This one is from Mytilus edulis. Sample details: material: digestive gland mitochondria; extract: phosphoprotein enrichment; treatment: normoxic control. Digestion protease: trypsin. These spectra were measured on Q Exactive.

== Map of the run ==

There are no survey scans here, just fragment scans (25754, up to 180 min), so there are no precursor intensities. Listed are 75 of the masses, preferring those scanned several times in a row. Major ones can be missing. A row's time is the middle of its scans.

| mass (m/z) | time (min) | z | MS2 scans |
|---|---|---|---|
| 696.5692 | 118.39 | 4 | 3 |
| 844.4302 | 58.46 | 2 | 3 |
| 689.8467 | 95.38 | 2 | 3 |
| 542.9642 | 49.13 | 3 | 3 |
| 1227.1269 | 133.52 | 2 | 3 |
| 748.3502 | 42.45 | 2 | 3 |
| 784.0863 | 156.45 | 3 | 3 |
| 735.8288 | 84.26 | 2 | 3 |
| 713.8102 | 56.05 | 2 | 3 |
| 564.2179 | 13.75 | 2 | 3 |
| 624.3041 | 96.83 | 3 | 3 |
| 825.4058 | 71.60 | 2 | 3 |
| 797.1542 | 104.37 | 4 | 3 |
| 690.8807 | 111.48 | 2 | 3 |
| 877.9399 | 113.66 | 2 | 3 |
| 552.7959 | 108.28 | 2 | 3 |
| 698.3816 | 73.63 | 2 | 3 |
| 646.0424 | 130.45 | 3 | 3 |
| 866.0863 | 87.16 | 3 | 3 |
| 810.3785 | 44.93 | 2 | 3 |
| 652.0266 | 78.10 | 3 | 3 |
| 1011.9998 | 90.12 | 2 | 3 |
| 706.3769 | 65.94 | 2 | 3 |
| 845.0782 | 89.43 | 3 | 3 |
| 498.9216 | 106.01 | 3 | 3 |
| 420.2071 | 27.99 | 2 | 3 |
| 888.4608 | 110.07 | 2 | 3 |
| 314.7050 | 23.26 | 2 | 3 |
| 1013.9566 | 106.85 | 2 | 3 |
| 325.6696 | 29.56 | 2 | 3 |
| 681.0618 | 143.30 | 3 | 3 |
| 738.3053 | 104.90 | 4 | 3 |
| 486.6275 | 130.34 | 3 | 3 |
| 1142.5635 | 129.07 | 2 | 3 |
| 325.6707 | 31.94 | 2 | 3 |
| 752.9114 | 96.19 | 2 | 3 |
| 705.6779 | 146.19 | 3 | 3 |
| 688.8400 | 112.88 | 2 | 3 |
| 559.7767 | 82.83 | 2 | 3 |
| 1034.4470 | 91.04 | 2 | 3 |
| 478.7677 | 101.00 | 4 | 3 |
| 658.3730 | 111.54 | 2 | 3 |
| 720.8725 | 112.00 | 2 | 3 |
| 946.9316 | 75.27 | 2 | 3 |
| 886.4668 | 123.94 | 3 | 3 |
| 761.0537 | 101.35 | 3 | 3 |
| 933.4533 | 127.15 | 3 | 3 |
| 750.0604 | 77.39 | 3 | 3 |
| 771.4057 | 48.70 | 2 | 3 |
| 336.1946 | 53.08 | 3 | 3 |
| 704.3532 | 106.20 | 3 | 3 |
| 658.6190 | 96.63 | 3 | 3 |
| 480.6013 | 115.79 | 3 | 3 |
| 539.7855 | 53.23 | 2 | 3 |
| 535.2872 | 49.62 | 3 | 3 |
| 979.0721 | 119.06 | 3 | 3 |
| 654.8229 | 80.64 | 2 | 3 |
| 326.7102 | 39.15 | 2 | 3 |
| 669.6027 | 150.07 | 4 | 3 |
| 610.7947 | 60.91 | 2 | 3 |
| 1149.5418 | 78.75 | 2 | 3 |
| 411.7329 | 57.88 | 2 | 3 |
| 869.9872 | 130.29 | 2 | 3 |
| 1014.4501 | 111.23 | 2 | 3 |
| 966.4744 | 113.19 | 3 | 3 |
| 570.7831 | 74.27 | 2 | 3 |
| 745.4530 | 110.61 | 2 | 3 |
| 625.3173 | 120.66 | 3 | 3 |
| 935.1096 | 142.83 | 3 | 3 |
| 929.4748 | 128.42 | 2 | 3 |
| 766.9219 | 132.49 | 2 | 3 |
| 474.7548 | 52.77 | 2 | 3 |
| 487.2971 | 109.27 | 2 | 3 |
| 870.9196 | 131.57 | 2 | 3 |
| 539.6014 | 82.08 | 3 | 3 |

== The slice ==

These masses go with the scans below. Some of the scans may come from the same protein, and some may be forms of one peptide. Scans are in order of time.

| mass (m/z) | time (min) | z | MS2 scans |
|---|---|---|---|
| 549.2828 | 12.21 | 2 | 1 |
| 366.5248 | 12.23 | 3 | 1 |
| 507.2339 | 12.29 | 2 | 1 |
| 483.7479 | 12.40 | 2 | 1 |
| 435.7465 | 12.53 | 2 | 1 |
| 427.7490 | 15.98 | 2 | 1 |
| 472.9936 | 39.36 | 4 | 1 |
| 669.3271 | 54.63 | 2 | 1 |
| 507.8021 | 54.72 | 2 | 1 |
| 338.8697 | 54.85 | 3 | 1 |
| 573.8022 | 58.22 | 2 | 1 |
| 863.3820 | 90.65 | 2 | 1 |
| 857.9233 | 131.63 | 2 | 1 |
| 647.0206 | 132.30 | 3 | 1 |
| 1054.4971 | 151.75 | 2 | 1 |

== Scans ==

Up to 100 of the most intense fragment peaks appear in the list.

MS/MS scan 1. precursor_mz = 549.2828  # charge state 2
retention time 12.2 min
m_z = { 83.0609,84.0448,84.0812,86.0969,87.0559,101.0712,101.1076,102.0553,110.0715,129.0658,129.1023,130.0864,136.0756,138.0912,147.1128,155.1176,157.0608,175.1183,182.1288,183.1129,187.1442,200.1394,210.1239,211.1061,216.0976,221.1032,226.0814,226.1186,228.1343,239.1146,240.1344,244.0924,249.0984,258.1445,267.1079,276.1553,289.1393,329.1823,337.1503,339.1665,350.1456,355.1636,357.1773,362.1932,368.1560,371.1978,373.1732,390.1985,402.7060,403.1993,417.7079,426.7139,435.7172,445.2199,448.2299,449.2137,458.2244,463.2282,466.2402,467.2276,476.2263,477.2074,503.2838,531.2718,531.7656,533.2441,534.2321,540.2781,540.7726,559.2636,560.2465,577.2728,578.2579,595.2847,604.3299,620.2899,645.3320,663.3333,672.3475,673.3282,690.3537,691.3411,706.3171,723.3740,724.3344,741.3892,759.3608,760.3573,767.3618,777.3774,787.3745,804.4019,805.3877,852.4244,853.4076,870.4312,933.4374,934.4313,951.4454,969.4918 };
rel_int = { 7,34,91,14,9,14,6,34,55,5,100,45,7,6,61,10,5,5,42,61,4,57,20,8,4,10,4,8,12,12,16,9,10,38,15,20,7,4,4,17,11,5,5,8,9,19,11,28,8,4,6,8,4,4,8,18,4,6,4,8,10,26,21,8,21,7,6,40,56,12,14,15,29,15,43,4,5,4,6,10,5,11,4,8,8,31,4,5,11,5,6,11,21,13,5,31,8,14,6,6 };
Proposed peptide: QVEHTLNEK
Match confidence: very strong
Protein: cAMP-dependent protein kinase (MEDL_6156, A0A8S3Q8S5)
Ion assignments:
m/z 147.1128: y1
m/z 276.1553: y2
m/z 390.1985: y3
m/z 503.2838: y4
m/z 604.3299: y5
m/z 741.3892: y6
m/z 371.1978: y6(2+)
m/z 870.4312: y7
m/z 435.7172: y7(2+)
m/z 969.4918: y8
m/z 228.1343: b2
m/z 357.1773: b3
m/z 595.2847: b5
m/z 951.4454: b8
m/z 476.2263: b8(2+)
m/z 129.1023: y1-H2O
m/z 130.0864: y1-NH3
m/z 258.1445: y2-H2O
m/z 373.1732: y3-NH3
m/z 723.3740: y6-H2O
m/z 362.1932: y6-H2O(2+)
m/z 852.4244: y7-H2O
m/z 853.4076: y7-NH3
m/z 426.7139: y7-H2O(2+)
m/z 210.1239: b2-H2O
m/z 211.1061: b2-NH3
m/z 339.1665: b3-H2O
m/z 477.2074: b4-NH3
m/z 577.2728: b5-H2O
m/z 578.2579: b5-NH3
m/z 289.1393: b5-H2O(2+)
m/z 690.3537: b6-H2O
m/z 691.3411: b6-NH3
m/z 804.4019: b7-H2O
m/z 805.3877: b7-NH3
m/z 402.7060: b7-H2O(2+)
m/z 403.1993: b7-NH3(2+)
m/z 933.4374: b8-H2O
m/z 934.4313: b8-NH3
m/z 467.2276: b8-H2O(2+)
m/z 101.0712: a1
m/z 200.1394: a2
m/z 329.1823: a3
m/z 540.2781: precursor-H2O(2+)
m/z 540.7726: precursor-NH3(2+)
m/z 216.0976: int NE-CO
m/z 221.1032: int HT-H2O
m/z 226.0814: int NE-H2O
m/z 239.1146: int HT
m/z 244.0924: int NE
m/z 249.0984: int EH-H2O
m/z 267.1079: int EH
m/z 350.1456: int EHT-H2O
m/z 368.1560: int EHT
m/z 458.2244: int TLNE
m/z 466.2402: int HTLN
m/z 84.0448: E-H2O immonium
m/z 84.0812: K-NH3 immonium
m/z 86.0969: L/I immonium
m/z 87.0559: N immonium
m/z 101.1076: K immonium
m/z 102.0553: E immonium
m/z 110.0715: H immonium

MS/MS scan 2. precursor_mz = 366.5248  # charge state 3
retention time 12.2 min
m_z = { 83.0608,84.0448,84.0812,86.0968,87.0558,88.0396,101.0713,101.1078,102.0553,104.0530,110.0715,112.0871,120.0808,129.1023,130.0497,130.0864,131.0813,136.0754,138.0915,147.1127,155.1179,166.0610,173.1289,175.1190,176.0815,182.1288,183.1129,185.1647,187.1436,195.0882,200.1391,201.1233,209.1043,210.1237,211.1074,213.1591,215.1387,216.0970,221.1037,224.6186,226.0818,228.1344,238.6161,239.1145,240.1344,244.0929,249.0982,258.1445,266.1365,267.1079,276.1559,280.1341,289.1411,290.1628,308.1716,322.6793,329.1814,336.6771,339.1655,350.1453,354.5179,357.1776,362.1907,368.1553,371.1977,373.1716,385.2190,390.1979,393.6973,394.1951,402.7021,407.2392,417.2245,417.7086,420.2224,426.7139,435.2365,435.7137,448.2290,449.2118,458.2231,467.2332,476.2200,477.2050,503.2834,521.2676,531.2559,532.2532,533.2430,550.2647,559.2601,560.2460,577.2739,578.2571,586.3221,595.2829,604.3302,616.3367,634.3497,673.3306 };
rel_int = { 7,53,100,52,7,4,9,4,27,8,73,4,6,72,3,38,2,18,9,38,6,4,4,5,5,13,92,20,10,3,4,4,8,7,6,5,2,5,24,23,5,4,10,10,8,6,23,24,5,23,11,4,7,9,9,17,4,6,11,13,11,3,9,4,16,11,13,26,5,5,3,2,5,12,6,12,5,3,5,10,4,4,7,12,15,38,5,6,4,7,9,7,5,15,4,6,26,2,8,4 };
The same neutral mass as scan 1, at another charge and at about the same time. Recurring here: scan 1's b3, b5, y1, y2, y3, y4, y5 and y6(2+).
Proposed peptide: QVEHTLNEK
Match confidence: very strong
Protein: cAMP-dependent protein kinase (MEDL_6156, A0A8S3Q8S5)
Ion assignments:
m/z 147.1127: y1
m/z 276.1559: y2
m/z 390.1979: y3
m/z 503.2834: y4
m/z 604.3302: y5
m/z 371.1977: y6(2+)
m/z 228.1344: b2
m/z 357.1776: b3
m/z 595.2829: b5
m/z 129.1023: y1-H2O
m/z 130.0864: y1-NH3
m/z 258.1445: y2-H2O
m/z 373.1716: y3-NH3
m/z 586.3221: y5-H2O
m/z 362.1907: y6-H2O(2+)
m/z 426.7139: y7-H2O(2+)
m/z 210.1237: b2-H2O
m/z 211.1074: b2-NH3
m/z 339.1655: b3-H2O
m/z 476.2200: b4-H2O
m/z 477.2050: b4-NH3
m/z 238.6161: b4-H2O(2+)
m/z 577.2739: b5-H2O
m/z 578.2571: b5-NH3
m/z 289.1411: b5-H2O(2+)
m/z 402.7021: b7-H2O(2+)
m/z 101.0713: a1
m/z 200.1391: a2
m/z 329.1814: a3
m/z 350.1453: int EHT-H2O
m/z 368.1553: int EHT
m/z 458.2231: int TLNE
m/z 84.0448: E-H2O immonium
m/z 84.0812: K-NH3 immonium
m/z 86.0968: L/I immonium
m/z 87.0558: N immonium
m/z 101.1078: K immonium
m/z 102.0553: E immonium
m/z 110.0715: H immonium

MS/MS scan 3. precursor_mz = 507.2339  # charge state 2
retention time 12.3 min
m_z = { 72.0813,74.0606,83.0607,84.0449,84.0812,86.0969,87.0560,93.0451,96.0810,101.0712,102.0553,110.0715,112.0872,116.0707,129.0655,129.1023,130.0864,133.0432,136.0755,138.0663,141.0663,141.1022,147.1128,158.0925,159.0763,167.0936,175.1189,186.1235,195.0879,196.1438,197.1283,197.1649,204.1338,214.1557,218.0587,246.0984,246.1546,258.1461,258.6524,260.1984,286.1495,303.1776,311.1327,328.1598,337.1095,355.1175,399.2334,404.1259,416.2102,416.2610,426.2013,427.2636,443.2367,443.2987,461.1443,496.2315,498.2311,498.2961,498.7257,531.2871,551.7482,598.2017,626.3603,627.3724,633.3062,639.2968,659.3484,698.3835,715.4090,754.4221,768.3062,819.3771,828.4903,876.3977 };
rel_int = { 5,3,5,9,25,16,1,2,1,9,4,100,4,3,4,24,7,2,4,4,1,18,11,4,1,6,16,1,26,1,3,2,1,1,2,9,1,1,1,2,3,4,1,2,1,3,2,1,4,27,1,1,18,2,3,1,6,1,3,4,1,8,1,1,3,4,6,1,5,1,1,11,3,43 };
Proposed peptide: HGC(+57.02)QDIGAR
Match confidence: very strong
Protein: Inosine-5'-monophosphate dehydrogenase (MEDL_10233, A0A8S3QF96)
Ion assignments:
m/z 175.1189: y1
m/z 246.1546: y2
m/z 303.1776: y3
m/z 416.2610: y4
m/z 531.2871: y5
m/z 659.3484: y6
m/z 819.3771: y7
m/z 876.3977: y8
m/z 195.0879: b2
m/z 355.1175: b3
m/z 598.2017: b5
m/z 768.3062: b7
m/z 158.0925: y1-NH3
m/z 286.1495: y3-NH3
m/z 399.2334: y4-NH3
m/z 337.1095: b3-H2O
m/z 167.0936: a2
m/z 498.2311: precursor-H2O(2+)
m/z 129.0655: int GA
m/z 218.0587: int GC(+57.02)
m/z 404.1259: int C(+57.02)QD
m/z 461.1443: int GC(+57.02)QD
m/z 84.0449: Q-NH3 immonium
m/z 86.0969: L/I immonium
m/z 101.0712: Q immonium
m/z 110.0715: H immonium
m/z 112.0872: R-NH3 immonium
m/z 133.0432: C(cam) immonium

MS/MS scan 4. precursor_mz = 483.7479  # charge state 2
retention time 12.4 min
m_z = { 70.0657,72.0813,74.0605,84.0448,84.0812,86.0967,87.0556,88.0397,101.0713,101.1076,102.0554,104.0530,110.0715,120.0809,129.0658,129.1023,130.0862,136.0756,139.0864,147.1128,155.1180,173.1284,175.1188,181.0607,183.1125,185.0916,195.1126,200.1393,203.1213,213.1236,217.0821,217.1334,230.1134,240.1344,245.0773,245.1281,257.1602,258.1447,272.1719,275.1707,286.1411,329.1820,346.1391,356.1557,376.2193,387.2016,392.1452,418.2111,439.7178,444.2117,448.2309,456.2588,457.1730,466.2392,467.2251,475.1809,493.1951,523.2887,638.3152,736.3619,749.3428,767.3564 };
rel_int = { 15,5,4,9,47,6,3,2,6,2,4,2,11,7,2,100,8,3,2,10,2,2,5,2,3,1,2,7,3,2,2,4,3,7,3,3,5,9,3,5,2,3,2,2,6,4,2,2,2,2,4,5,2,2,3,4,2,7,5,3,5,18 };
Proposed peptide: AKEDFTQK
Match confidence: very strong
Protein: cAMP-dependent protein kinase (MEDL_6156, A0A8S3Q8S5)
Ion assignments:
m/z 147.1128: y1
m/z 275.1707: y2
m/z 376.2193: y3
m/z 523.2887: y4
m/z 638.3152: y5
m/z 767.3564: y6
m/z 448.2309: y7(2+)
m/z 200.1393: b2
m/z 329.1820: b3
m/z 444.2117: b4
m/z 129.1023: y1-H2O
m/z 130.0862: y1-NH3
m/z 257.1602: y2-H2O
m/z 258.1447: y2-NH3
m/z 749.3428: y6-H2O
m/z 439.7178: y7-NH3(2+)
m/z 183.1125: b2-NH3
m/z 392.1452: int EDF
m/z 493.1951: int EDFT
m/z 74.0605: T immonium
m/z 84.0448: E-H2O immonium
m/z 84.0812: K-NH3 immonium
m/z 88.0397: D immonium
m/z 101.0713: Q immonium
m/z 101.1076: K immonium
m/z 102.0554: E immonium
m/z 120.0809: F immonium

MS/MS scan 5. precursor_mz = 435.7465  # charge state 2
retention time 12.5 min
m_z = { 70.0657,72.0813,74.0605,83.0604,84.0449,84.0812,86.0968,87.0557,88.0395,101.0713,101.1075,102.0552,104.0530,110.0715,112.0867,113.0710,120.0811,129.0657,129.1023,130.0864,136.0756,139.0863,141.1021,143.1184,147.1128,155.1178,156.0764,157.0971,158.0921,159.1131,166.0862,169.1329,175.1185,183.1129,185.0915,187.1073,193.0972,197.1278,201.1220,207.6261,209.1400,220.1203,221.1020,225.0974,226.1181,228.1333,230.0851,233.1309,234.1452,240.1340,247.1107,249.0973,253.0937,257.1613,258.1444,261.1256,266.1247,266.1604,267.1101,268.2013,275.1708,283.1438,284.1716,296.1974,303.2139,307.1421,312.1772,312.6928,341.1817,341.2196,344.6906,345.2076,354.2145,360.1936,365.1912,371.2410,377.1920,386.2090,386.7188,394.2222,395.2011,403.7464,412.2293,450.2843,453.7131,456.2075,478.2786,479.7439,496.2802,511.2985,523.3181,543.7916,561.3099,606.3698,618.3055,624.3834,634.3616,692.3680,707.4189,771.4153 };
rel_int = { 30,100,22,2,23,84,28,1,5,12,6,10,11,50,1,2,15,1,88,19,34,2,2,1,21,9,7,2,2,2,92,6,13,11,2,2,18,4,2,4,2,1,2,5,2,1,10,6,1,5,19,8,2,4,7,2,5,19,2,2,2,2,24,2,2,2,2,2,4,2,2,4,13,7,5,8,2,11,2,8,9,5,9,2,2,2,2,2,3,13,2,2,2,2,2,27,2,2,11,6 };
Proposed peptide: VM(+15.99)LVQHK
Match confidence: very strong
Protein: cAMP-dependent protein kinase (MEDL_6156, A0A8S3Q8S5)
Ion assignments:
m/z 147.1128: y1
m/z 284.1716: y2
m/z 412.2293: y3
m/z 511.2985: y4
m/z 624.3834: y5
m/z 312.6928: y5(2+)
m/z 771.4153: y6
m/z 386.2090: y6(2+)
m/z 247.1107: b2
m/z 360.1936: b3
m/z 129.1023: y1-H2O
m/z 130.0864: y1-NH3
m/z 266.1604: y2-H2O
m/z 394.2222: y3-H2O
m/z 395.2011: y3-NH3
m/z 707.4189: y6-CH4SO
m/z 354.2145: y6-CH4SO(2+)
m/z 183.1129: b2-CH4SO
m/z 296.1974: b3-CH4SO
m/z 403.7464: precursor-CH4SO(2+)
m/z 341.2196: int LVQ
m/z 365.1912: int VQH
m/z 478.2786: int LVQH
m/z 72.0813: V immonium
m/z 84.0449: Q-NH3 immonium
m/z 84.0812: K-NH3 immonium
m/z 86.0968: L/I immonium
m/z 101.0713: Q immonium
m/z 101.1075: K immonium
m/z 104.0530: M immonium
m/z 110.0715: H immonium

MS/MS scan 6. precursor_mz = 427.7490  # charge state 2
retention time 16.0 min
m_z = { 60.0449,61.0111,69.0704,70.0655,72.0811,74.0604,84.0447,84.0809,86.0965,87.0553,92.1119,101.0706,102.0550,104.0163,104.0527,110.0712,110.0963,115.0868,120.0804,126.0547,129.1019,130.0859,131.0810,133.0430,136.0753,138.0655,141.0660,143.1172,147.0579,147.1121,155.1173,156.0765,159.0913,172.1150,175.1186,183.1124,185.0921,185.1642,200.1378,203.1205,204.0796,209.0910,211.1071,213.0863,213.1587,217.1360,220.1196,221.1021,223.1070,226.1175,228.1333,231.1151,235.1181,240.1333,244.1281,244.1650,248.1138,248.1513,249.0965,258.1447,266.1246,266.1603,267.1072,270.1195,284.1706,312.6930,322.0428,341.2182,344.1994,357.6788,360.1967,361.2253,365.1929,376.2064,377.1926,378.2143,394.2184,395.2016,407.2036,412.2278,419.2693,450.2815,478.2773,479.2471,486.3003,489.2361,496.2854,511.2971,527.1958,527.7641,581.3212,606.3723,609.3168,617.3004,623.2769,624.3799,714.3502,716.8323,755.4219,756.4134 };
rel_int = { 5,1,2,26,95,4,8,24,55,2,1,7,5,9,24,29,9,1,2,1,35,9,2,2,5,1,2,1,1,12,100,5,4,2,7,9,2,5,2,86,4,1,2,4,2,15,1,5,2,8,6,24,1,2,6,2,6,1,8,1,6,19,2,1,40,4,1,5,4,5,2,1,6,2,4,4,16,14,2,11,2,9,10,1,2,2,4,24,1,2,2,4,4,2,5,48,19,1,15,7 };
Compared with scan 5, the neutral mass is about 16.00 Da lighter. The peaks in common include that scan's y1, y2, y3, y4, y5 and y5(2+). Moved by the same mass, divided by the ion's charge: scan 5's b2 to 231.1151, b3 to 344.1994, y6 to 755.4219, y6(2+) to 378.2143.
Proposed peptide: VMLVQHK
Match confidence: very strong
Protein: cAMP-dependent protein kinase (MEDL_6156, A0A8S3Q8S5)
Ion assignments:
m/z 147.1121: y1
m/z 284.1706: y2
m/z 412.2278: y3
m/z 511.2971: y4
m/z 624.3799: y5
m/z 312.6930: y5(2+)
m/z 755.4219: y6
m/z 378.2143: y6(2+)
m/z 231.1151: b2
m/z 344.1994: b3
m/z 129.1019: y1-H2O
m/z 130.0859: y1-NH3
m/z 266.1603: y2-H2O
m/z 394.2184: y3-H2O
m/z 395.2016: y3-NH3
m/z 203.1205: a2
m/z 185.1642: int LV-CO
m/z 213.1587: int LV
m/z 266.1246: int QH
m/z 341.2182: int LVQ
m/z 365.1929: int VQH
m/z 478.2773: int LVQH
m/z 72.0811: V immonium
m/z 84.0447: Q-NH3 immonium
m/z 84.0809: K-NH3 immonium
m/z 86.0965: L/I immonium
m/z 101.0706: Q immonium
m/z 104.0527: M immonium
m/z 110.0712: H immonium
Likely co-fragmented peptide: INPDKPQENAR, charge 3, m/z 427.89; its peaks: y1 175.1186, b2 228.1333, y3 360.1967, y4 489.2361, y5 617.3004, y6 714.3502

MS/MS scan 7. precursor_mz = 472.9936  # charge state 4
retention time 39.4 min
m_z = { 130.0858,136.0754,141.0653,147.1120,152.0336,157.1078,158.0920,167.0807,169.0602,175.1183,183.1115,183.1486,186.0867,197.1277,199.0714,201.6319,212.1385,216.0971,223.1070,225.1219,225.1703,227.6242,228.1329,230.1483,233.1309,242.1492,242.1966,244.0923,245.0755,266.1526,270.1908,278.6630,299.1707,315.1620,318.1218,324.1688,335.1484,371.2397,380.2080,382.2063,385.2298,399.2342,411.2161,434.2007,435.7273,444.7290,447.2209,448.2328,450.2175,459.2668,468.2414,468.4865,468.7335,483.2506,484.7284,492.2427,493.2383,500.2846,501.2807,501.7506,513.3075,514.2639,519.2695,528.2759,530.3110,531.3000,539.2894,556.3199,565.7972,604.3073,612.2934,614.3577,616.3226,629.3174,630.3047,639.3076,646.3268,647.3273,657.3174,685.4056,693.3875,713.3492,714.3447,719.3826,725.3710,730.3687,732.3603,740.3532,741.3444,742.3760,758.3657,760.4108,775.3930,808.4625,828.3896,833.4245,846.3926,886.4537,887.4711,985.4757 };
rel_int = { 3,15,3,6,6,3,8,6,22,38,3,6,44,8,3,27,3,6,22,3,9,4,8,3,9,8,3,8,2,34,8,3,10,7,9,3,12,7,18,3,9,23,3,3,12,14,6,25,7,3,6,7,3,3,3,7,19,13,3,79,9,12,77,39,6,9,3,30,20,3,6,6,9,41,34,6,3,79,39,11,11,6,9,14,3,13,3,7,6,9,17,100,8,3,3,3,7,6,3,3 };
Proposed peptide: not identified

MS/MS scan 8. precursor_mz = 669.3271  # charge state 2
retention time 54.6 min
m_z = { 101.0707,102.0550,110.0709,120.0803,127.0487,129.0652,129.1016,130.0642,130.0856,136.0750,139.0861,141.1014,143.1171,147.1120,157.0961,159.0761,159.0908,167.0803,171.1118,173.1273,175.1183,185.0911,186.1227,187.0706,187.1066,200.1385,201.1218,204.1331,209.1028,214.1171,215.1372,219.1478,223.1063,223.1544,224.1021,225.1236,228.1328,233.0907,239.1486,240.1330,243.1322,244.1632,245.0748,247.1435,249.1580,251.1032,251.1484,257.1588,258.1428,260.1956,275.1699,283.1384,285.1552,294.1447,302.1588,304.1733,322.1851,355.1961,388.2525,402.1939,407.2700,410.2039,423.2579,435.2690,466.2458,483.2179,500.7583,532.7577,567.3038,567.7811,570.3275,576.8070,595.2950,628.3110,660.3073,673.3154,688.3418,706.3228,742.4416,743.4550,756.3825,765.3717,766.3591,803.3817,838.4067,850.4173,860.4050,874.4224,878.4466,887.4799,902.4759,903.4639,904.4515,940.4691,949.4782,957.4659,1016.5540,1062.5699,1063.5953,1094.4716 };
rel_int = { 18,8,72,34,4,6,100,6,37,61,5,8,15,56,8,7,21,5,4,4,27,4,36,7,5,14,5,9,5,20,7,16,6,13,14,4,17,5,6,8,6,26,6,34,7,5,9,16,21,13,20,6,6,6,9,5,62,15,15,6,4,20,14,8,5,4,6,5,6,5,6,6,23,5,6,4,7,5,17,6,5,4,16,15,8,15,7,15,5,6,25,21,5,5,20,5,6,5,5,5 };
Proposed peptide: none found

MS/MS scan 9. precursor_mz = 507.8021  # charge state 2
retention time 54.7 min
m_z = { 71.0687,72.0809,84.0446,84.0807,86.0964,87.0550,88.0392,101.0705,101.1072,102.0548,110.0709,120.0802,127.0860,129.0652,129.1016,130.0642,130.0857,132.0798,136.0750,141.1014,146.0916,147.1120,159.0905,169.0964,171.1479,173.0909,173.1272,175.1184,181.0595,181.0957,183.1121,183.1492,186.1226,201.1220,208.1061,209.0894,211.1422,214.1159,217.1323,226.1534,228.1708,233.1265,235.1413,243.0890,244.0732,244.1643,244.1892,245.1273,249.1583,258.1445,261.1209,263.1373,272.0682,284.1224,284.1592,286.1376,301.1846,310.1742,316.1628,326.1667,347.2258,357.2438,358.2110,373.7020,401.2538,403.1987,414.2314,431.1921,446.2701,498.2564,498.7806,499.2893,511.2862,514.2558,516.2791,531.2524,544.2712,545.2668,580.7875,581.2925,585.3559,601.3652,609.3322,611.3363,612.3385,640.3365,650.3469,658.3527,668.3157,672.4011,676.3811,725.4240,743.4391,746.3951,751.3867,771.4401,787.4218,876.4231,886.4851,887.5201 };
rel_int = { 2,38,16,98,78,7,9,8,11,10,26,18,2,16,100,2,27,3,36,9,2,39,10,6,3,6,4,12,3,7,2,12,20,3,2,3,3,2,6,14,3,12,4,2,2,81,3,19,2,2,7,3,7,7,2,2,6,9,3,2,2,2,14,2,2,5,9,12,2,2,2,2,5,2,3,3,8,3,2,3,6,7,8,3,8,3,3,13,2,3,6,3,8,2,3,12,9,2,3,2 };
Proposed peptide: KVDAPFIPK
Match confidence: very strong
Protein: cAMP-dependent protein kinase (MEDL_6156, A0A8S3Q8S5)
Ion assignments:
m/z 147.1120: y1
m/z 244.1643: y2
m/z 357.2438: y3
m/z 601.3652: y5
m/z 301.1846: y5(2+)
m/z 672.4011: y6
m/z 787.4218: y7
m/z 886.4851: y8
m/z 228.1708: b2
m/z 414.2314: b4
m/z 511.2862: b5
m/z 658.3527: b6
m/z 771.4401: b7
m/z 129.1016: y1-H2O
m/z 130.0857: y1-NH3
m/z 226.1534: y2-H2O
m/z 211.1422: b2-NH3
m/z 326.1667: b3-NH3
m/z 640.3365: b6-H2O
m/z 101.1072: a1
m/z 743.4391: a7
m/z 499.2893: precursor-NH3(2+)
m/z 284.1224: int DAP
m/z 286.1376: int VDA
m/z 316.1628: int APF
m/z 358.2110: int PFI
m/z 431.1921: int DAPF
m/z 72.0809: V immonium
m/z 84.0807: K-NH3 immonium
m/z 86.0964: L/I immonium
m/z 88.0392: D immonium
m/z 120.0802: F immonium

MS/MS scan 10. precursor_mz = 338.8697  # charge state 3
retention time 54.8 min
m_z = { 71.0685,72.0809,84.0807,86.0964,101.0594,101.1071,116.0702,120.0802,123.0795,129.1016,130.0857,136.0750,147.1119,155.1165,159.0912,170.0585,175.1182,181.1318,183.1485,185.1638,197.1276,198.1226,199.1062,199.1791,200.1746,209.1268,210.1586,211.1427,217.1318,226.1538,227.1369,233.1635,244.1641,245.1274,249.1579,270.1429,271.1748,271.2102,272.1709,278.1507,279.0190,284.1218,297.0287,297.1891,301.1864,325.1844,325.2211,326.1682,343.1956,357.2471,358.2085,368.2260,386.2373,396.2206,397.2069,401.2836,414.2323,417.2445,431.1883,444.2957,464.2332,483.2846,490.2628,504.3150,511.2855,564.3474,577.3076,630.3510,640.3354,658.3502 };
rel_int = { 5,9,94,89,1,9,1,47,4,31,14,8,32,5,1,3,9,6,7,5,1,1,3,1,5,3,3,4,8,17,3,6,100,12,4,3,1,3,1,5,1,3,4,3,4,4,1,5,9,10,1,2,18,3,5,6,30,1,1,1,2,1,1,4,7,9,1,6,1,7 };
Same neutral mass as scan 9, at another charge and at about the same time. The peaks in common include scan 9's b4, b5, b6, y1, y2, y3 and y5(2+).
Proposed peptide: KVDAPFIPK
Match confidence: very strong
Protein: cAMP-dependent protein kinase (MEDL_6156, A0A8S3Q8S5)
Ion assignments:
m/z 147.1119: y1
m/z 244.1641: y2
m/z 357.2471: y3
m/z 504.3150: y4
m/z 301.1864: y5(2+)
m/z 343.1956: b3
m/z 414.2323: b4
m/z 511.2855: b5
m/z 658.3502: b6
m/z 129.1016: y1-H2O
m/z 130.0857: y1-NH3
m/z 226.1538: y2-H2O
m/z 227.1369: y2-NH3
m/z 210.1586: b2-H2O
m/z 211.1427: b2-NH3
m/z 325.1844: b3-H2O
m/z 326.1682: b3-NH3
m/z 396.2206: b4-H2O
m/z 397.2069: b4-NH3
m/z 199.1062: b4-NH3(2+)
m/z 640.3354: b6-H2O
m/z 101.1071: a1
m/z 200.1746: a2
m/z 386.2373: a4
m/z 217.1318: int PF-CO
m/z 245.1274: int PF
m/z 284.1218: int DAP
m/z 358.2085: int PFI
m/z 431.1883: int DAPF
m/z 72.0809: V immonium
m/z 84.0807: K-NH3 immonium
m/z 86.0964: L/I immonium
m/z 120.0802: F immonium

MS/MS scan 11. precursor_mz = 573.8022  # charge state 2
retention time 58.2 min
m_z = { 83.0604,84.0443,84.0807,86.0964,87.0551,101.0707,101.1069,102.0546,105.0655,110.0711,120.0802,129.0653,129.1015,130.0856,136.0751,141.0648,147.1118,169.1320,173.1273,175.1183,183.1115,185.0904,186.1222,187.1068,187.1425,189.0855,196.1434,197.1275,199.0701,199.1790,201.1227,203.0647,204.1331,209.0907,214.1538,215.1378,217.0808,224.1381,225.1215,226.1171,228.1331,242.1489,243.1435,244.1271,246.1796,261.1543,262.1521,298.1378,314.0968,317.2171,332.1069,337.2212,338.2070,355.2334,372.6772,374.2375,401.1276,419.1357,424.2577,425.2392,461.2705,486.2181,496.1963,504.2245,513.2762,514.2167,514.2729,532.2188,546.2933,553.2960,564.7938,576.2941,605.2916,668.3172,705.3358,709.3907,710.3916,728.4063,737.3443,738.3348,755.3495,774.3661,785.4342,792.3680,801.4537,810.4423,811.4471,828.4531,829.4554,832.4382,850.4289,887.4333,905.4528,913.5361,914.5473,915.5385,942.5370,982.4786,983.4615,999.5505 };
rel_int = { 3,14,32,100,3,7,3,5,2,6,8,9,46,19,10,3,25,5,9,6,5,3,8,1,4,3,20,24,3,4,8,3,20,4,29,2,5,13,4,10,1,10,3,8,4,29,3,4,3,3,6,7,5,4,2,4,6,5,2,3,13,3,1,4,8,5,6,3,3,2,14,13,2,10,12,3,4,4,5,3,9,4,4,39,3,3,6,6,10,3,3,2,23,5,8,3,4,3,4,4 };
Proposed peptide: QLLSEDSINK
Match confidence: very strong
Protein: Beta-lactamase-related domain-containing protein (MEDL_13152, A0A8S3QUN7)
Ion assignments:
m/z 147.1118: y1
m/z 261.1543: y2
m/z 374.2375: y3
m/z 461.2705: y4
m/z 576.2941: y5
m/z 705.3358: y6
m/z 792.3680: y7
m/z 905.4528: y8
m/z 242.1489: b2
m/z 355.2334: b3
m/z 129.1015: y1-H2O
m/z 130.0856: y1-NH3
m/z 243.1435: y2-H2O
m/z 244.1271: y2-NH3
m/z 887.4333: y8-H2O
m/z 224.1381: b2-H2O
m/z 225.1215: b2-NH3
m/z 337.2212: b3-H2O
m/z 338.2070: b3-NH3
m/z 424.2577: b4-H2O
m/z 425.2392: b4-NH3
m/z 553.2960: b5-H2O
m/z 668.3172: b6-H2O
m/z 755.3495: b7-H2O
m/z 982.4786: b9-H2O
m/z 983.4615: b9-NH3
m/z 101.0707: a1
m/z 214.1538: a2
m/z 564.7938: precursor-H2O(2+)
m/z 173.1273: int LS-CO
m/z 183.1115: int LS-H2O
m/z 189.0855: int SE-CO
m/z 199.0701: int SE-H2O
m/z 201.1227: int LS
m/z 203.0647: int DS
m/z 217.0808: int SE
m/z 228.1331: int IN
m/z 314.0968: int SED-H2O
m/z 332.1069: int SED
m/z 419.1357: int SEDS
m/z 84.0443: E-H2O immonium
m/z 84.0807: K-NH3 immonium
m/z 86.0964: L/I immonium
m/z 87.0551: N immonium
m/z 101.1069: K immonium
m/z 102.0546: E immonium

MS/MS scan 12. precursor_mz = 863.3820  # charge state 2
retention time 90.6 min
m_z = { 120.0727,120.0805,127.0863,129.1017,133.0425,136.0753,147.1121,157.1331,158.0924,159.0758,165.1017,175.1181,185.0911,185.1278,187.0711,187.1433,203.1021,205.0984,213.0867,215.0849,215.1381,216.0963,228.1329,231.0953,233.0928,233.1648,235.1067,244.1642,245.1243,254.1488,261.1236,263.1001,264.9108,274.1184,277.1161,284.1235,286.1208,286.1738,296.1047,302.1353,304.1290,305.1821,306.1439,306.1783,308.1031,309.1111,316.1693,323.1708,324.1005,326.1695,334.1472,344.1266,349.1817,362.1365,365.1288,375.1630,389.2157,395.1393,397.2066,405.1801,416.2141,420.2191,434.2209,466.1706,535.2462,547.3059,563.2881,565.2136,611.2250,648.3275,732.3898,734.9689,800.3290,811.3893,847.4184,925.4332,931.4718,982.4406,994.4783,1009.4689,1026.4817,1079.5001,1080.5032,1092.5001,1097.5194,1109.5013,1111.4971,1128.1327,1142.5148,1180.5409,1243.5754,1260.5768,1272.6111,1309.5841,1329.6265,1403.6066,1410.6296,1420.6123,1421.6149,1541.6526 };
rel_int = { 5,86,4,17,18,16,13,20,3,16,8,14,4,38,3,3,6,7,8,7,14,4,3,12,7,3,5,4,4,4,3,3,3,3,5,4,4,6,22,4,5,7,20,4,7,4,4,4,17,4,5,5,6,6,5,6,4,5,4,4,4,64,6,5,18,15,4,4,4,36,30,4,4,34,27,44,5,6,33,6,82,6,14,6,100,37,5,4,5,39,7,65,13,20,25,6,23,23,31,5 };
Proposed peptide: TGFC(+57.02)YATNYLDASSR
Match confidence: very strong
Protein: Beta-lactamase-related domain-containing protein (MEDL_13152, A0A8S3QUN7)
Ion assignments:
m/z 175.1181: y1
m/z 349.1817: y3
m/z 420.2191: y4
m/z 535.2462: y5
m/z 648.3275: y6
m/z 811.3893: y7
m/z 925.4332: y8
m/z 1026.4817: y9
m/z 1097.5194: y10
m/z 1260.5768: y11
m/z 1420.6123: y12
m/z 159.0758: b2
m/z 306.1439: b3
m/z 466.1706: b4
m/z 158.0924: y1-NH3
m/z 245.1243: y2-NH3
m/z 1079.5001: y10-H2O
m/z 611.2250: b5-H2O
m/z 187.0711: int DA
m/z 205.0984: int GF
m/z 216.0963: int TN
m/z 235.1067: int YA
m/z 296.1047: int C(+57.02)Y-CO
m/z 308.1031: int FC(+57.02)
m/z 324.1005: int C(+57.02)Y
m/z 365.1288: int GFC(+57.02)
m/z 395.1393: int C(+57.02)YA
m/z 120.0805: F immonium
m/z 133.0425: C(cam) immonium
m/z 136.0753: Y immonium
m/z 1421.6149: y12 M+1

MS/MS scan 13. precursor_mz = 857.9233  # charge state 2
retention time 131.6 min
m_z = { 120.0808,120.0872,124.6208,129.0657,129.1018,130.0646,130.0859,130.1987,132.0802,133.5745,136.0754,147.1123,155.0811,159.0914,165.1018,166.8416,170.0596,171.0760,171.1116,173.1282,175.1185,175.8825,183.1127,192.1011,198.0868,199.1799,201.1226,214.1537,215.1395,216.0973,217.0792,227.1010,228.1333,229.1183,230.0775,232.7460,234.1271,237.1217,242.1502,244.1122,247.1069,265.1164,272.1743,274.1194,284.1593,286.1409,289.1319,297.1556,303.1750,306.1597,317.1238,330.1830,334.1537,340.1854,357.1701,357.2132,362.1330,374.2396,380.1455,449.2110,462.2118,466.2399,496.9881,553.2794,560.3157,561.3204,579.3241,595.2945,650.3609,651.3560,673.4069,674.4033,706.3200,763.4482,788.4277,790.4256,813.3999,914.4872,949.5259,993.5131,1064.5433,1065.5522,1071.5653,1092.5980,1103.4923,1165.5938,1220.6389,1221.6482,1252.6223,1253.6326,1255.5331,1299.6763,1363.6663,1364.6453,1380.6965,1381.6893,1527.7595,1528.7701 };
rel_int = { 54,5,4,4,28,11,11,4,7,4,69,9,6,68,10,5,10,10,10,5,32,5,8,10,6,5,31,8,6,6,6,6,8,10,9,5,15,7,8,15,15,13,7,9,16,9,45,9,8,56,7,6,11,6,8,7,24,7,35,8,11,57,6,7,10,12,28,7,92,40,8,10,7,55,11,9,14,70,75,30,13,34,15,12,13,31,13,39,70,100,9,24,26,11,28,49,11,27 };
Proposed peptide: WFQSTDWIAIYQR picked at isotope +1
Match confidence: very strong
Protein: cAMP-dependent protein kinase (MEDL_6156, A0A8S3Q8S5)
Ion assignments:
m/z 175.1185: y1
m/z 303.1750: y2
m/z 466.2399: y3
m/z 579.3241: y4
m/z 650.3609: y5
m/z 763.4482: y6
m/z 949.5259: y7
m/z 1064.5433: y8
m/z 1165.5938: y9
m/z 1252.6223: y10
m/z 1380.6965: y11
m/z 1527.7595: y12
m/z 334.1537: b2
m/z 462.2118: b3
m/z 449.2110: y3-NH3
m/z 1363.6663: y11-NH3
m/z 306.1597: a2
m/z 198.0868: int QS-H2O
m/z 216.0973: int QS
m/z 217.0792: int TD
m/z 120.0808: F immonium
m/z 136.0754: Y immonium
m/z 159.0914: W immonium
m/z 1065.5522: y8 M+1
m/z 1253.6326: y10 M+1
m/z 1381.6893: y11 M+1
m/z 1528.7701: y12 M+1

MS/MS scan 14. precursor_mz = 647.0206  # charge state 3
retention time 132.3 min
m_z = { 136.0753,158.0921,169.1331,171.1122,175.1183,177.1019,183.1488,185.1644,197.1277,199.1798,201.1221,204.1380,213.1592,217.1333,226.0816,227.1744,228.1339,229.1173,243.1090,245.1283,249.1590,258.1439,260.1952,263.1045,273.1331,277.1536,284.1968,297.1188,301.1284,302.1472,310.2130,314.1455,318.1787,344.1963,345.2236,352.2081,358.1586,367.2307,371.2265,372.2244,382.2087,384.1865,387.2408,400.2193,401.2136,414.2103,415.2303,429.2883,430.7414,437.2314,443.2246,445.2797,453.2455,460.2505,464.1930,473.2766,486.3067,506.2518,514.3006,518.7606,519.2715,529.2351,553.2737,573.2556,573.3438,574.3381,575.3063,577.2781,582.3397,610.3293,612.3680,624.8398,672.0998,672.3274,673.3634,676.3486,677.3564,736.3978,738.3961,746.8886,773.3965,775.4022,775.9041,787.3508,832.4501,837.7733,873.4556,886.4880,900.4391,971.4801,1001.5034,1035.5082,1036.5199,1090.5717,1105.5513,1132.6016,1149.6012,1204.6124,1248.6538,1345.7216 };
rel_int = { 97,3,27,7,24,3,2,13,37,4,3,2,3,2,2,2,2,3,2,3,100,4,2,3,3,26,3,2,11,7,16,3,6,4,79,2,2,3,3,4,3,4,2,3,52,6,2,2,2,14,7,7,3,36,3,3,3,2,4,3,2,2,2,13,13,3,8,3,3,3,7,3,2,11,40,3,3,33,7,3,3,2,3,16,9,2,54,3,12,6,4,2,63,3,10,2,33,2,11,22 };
Proposed peptide: YILGFPVIYHYIN(+0.98)GIR
Match confidence: very strong
Protein: SDHC (MEDL_22697, A0A8S3RNN9)
Ion assignments:
m/z 175.1183: y1
m/z 345.2236: y3
m/z 460.2505: y4
m/z 736.3978: y6
m/z 873.4556: y7
m/z 437.2314: y7(2+)
m/z 1036.5199: y8
m/z 518.7606: y8(2+)
m/z 1149.6012: y9
m/z 575.3063: y9(2+)
m/z 624.8398: y10(2+)
m/z 1345.7216: y11
m/z 673.3634: y11(2+)
m/z 775.4022: y13(2+)
m/z 277.1536: b2
m/z 158.0921: y1-NH3
m/z 443.2246: y4-NH3
m/z 372.2244: b3-H2O
m/z 249.1590: a2
m/z 169.1331: int PV-CO
m/z 171.1122: int LG
m/z 185.1644: int VI-CO
m/z 197.1277: int PV
m/z 199.1798: int IL-CO
m/z 201.1221: int IN(+0.98)-CO
m/z 213.1592: int VI
m/z 217.1333: int FP-CO
m/z 227.1744: int IL
m/z 229.1173: int IN(+0.98)
m/z 245.1283: int FP
m/z 273.1331: int YH-CO
m/z 284.1968: int ILG
m/z 301.1284: int YH
m/z 302.1472: int GFP
m/z 310.2130: int PVI
m/z 318.1787: int LGF
m/z 344.1963: int FPV
m/z 414.2103: int IYH
m/z 415.2303: int LGFP
m/z 464.1930: int YHY
m/z 473.2766: int PVIY
m/z 529.2351: int HYIN(+0.98)
m/z 577.2781: int IYHY
m/z 610.3293: int PVIYH
m/z 773.3965: int PVIYHY
m/z 136.0753: Y immonium
m/z 775.9041: y13(2+) M+1

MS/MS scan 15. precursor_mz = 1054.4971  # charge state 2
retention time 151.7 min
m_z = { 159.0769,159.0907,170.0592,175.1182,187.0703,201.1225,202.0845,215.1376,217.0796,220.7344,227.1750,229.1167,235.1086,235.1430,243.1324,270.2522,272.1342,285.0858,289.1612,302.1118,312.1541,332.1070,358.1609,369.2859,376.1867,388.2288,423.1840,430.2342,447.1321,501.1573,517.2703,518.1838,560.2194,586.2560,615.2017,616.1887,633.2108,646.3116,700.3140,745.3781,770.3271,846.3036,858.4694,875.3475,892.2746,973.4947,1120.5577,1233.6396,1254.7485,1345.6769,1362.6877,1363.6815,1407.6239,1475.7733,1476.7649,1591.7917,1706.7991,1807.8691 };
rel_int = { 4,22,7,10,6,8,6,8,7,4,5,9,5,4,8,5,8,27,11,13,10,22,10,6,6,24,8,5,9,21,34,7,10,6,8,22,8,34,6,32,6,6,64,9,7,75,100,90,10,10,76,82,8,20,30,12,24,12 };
Proposed peptide: WDTDDLELFDLVEEVNR
Match confidence: very strong
Protein: DNAJC1 (MEDL_8328, A0A8S3Q895)
Ion assignments:
m/z 175.1182: y1
m/z 289.1612: y2
m/z 388.2288: y3
m/z 517.2703: y4
m/z 646.3116: y5
m/z 745.3781: y6
m/z 858.4694: y7
m/z 973.4947: y8
m/z 1120.5577: y9
m/z 1233.6396: y10
m/z 1362.6877: y11
m/z 1475.7733: y12
m/z 302.1118: b2
m/z 518.1838: b4
m/z 633.2108: b5
m/z 875.3475: b7
m/z 272.1342: y2-NH3
m/z 615.2017: b5-H2O
m/z 201.1225: int DL-CO
m/z 215.1376: int LE-CO
m/z 217.0796: int DT
m/z 229.1167: int DL
m/z 243.1324: int LE
m/z 332.1070: int DTD
m/z 358.1609: int DLE
m/z 376.1867: int LFD
m/z 447.1321: int DTDD
m/z 159.0907: W immonium
m/z 1363.6815: y11 M+1
m/z 1476.7649: y12 M+1

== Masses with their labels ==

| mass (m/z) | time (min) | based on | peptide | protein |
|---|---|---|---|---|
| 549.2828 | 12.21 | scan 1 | QVEHTLNEK | cAMP-dependent protein kinase (A0A8S3Q8S5) |
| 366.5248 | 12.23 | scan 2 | QVEHTLNEK | cAMP-dependent protein kinase (A0A8S3Q8S5) |
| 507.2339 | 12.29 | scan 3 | HGC(+57.02)QDIGAR | Inosine-5'-monophosphate dehydrogenase (A0A8S3QF96) |
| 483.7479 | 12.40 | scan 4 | AKEDFTQK | cAMP-dependent protein kinase (A0A8S3Q8S5) |
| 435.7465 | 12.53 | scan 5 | VM(+15.99)LVQHK | cAMP-dependent protein kinase (A0A8S3Q8S5) |
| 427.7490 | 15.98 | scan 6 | VMLVQHK | cAMP-dependent protein kinase (A0A8S3Q8S5) |
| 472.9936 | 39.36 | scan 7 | unlabelled | - |
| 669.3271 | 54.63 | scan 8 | unlabelled | - |
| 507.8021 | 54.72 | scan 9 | KVDAPFIPK | cAMP-dependent protein kinase (A0A8S3Q8S5) |
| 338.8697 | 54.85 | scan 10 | KVDAPFIPK | cAMP-dependent protein kinase (A0A8S3Q8S5) |
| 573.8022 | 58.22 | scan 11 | QLLSEDSINK | Beta-lactamase-related domain-containing protein (A0A8S3QUN7) |
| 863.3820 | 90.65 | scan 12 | TGFC(+57.02)YATNYLDASSR | Beta-lactamase-related domain-containing protein (A0A8S3QUN7) |
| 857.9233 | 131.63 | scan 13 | WFQSTDWIAIYQR picked at isotope +1 | cAMP-dependent protein kinase (A0A8S3Q8S5) |
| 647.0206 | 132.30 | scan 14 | YILGFPVIYHYIN(+0.98)GIR | SDHC (A0A8S3RNN9) |
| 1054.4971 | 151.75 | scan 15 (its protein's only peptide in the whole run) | WDTDDLELFDLVEEVNR | DNAJC1 (A0A8S3Q895) (rests on one peptide) |

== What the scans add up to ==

- Scans 1, 2, 4, 5, 6, 9, 10 and 13: 5 peptides of cAMP-dependent protein kinase (MEDL_6156, A0A8S3Q8S5). These scans cover residues 23-30, 58-64, 85-93 and 365-386 of its 419 residues.
- Scans 11 and 12: 2 peptides of Beta-lactamase-related domain-containing protein (MEDL_13152, A0A8S3QUN7). These scans cover residues 312-321 and 378-392 of its 441 residues.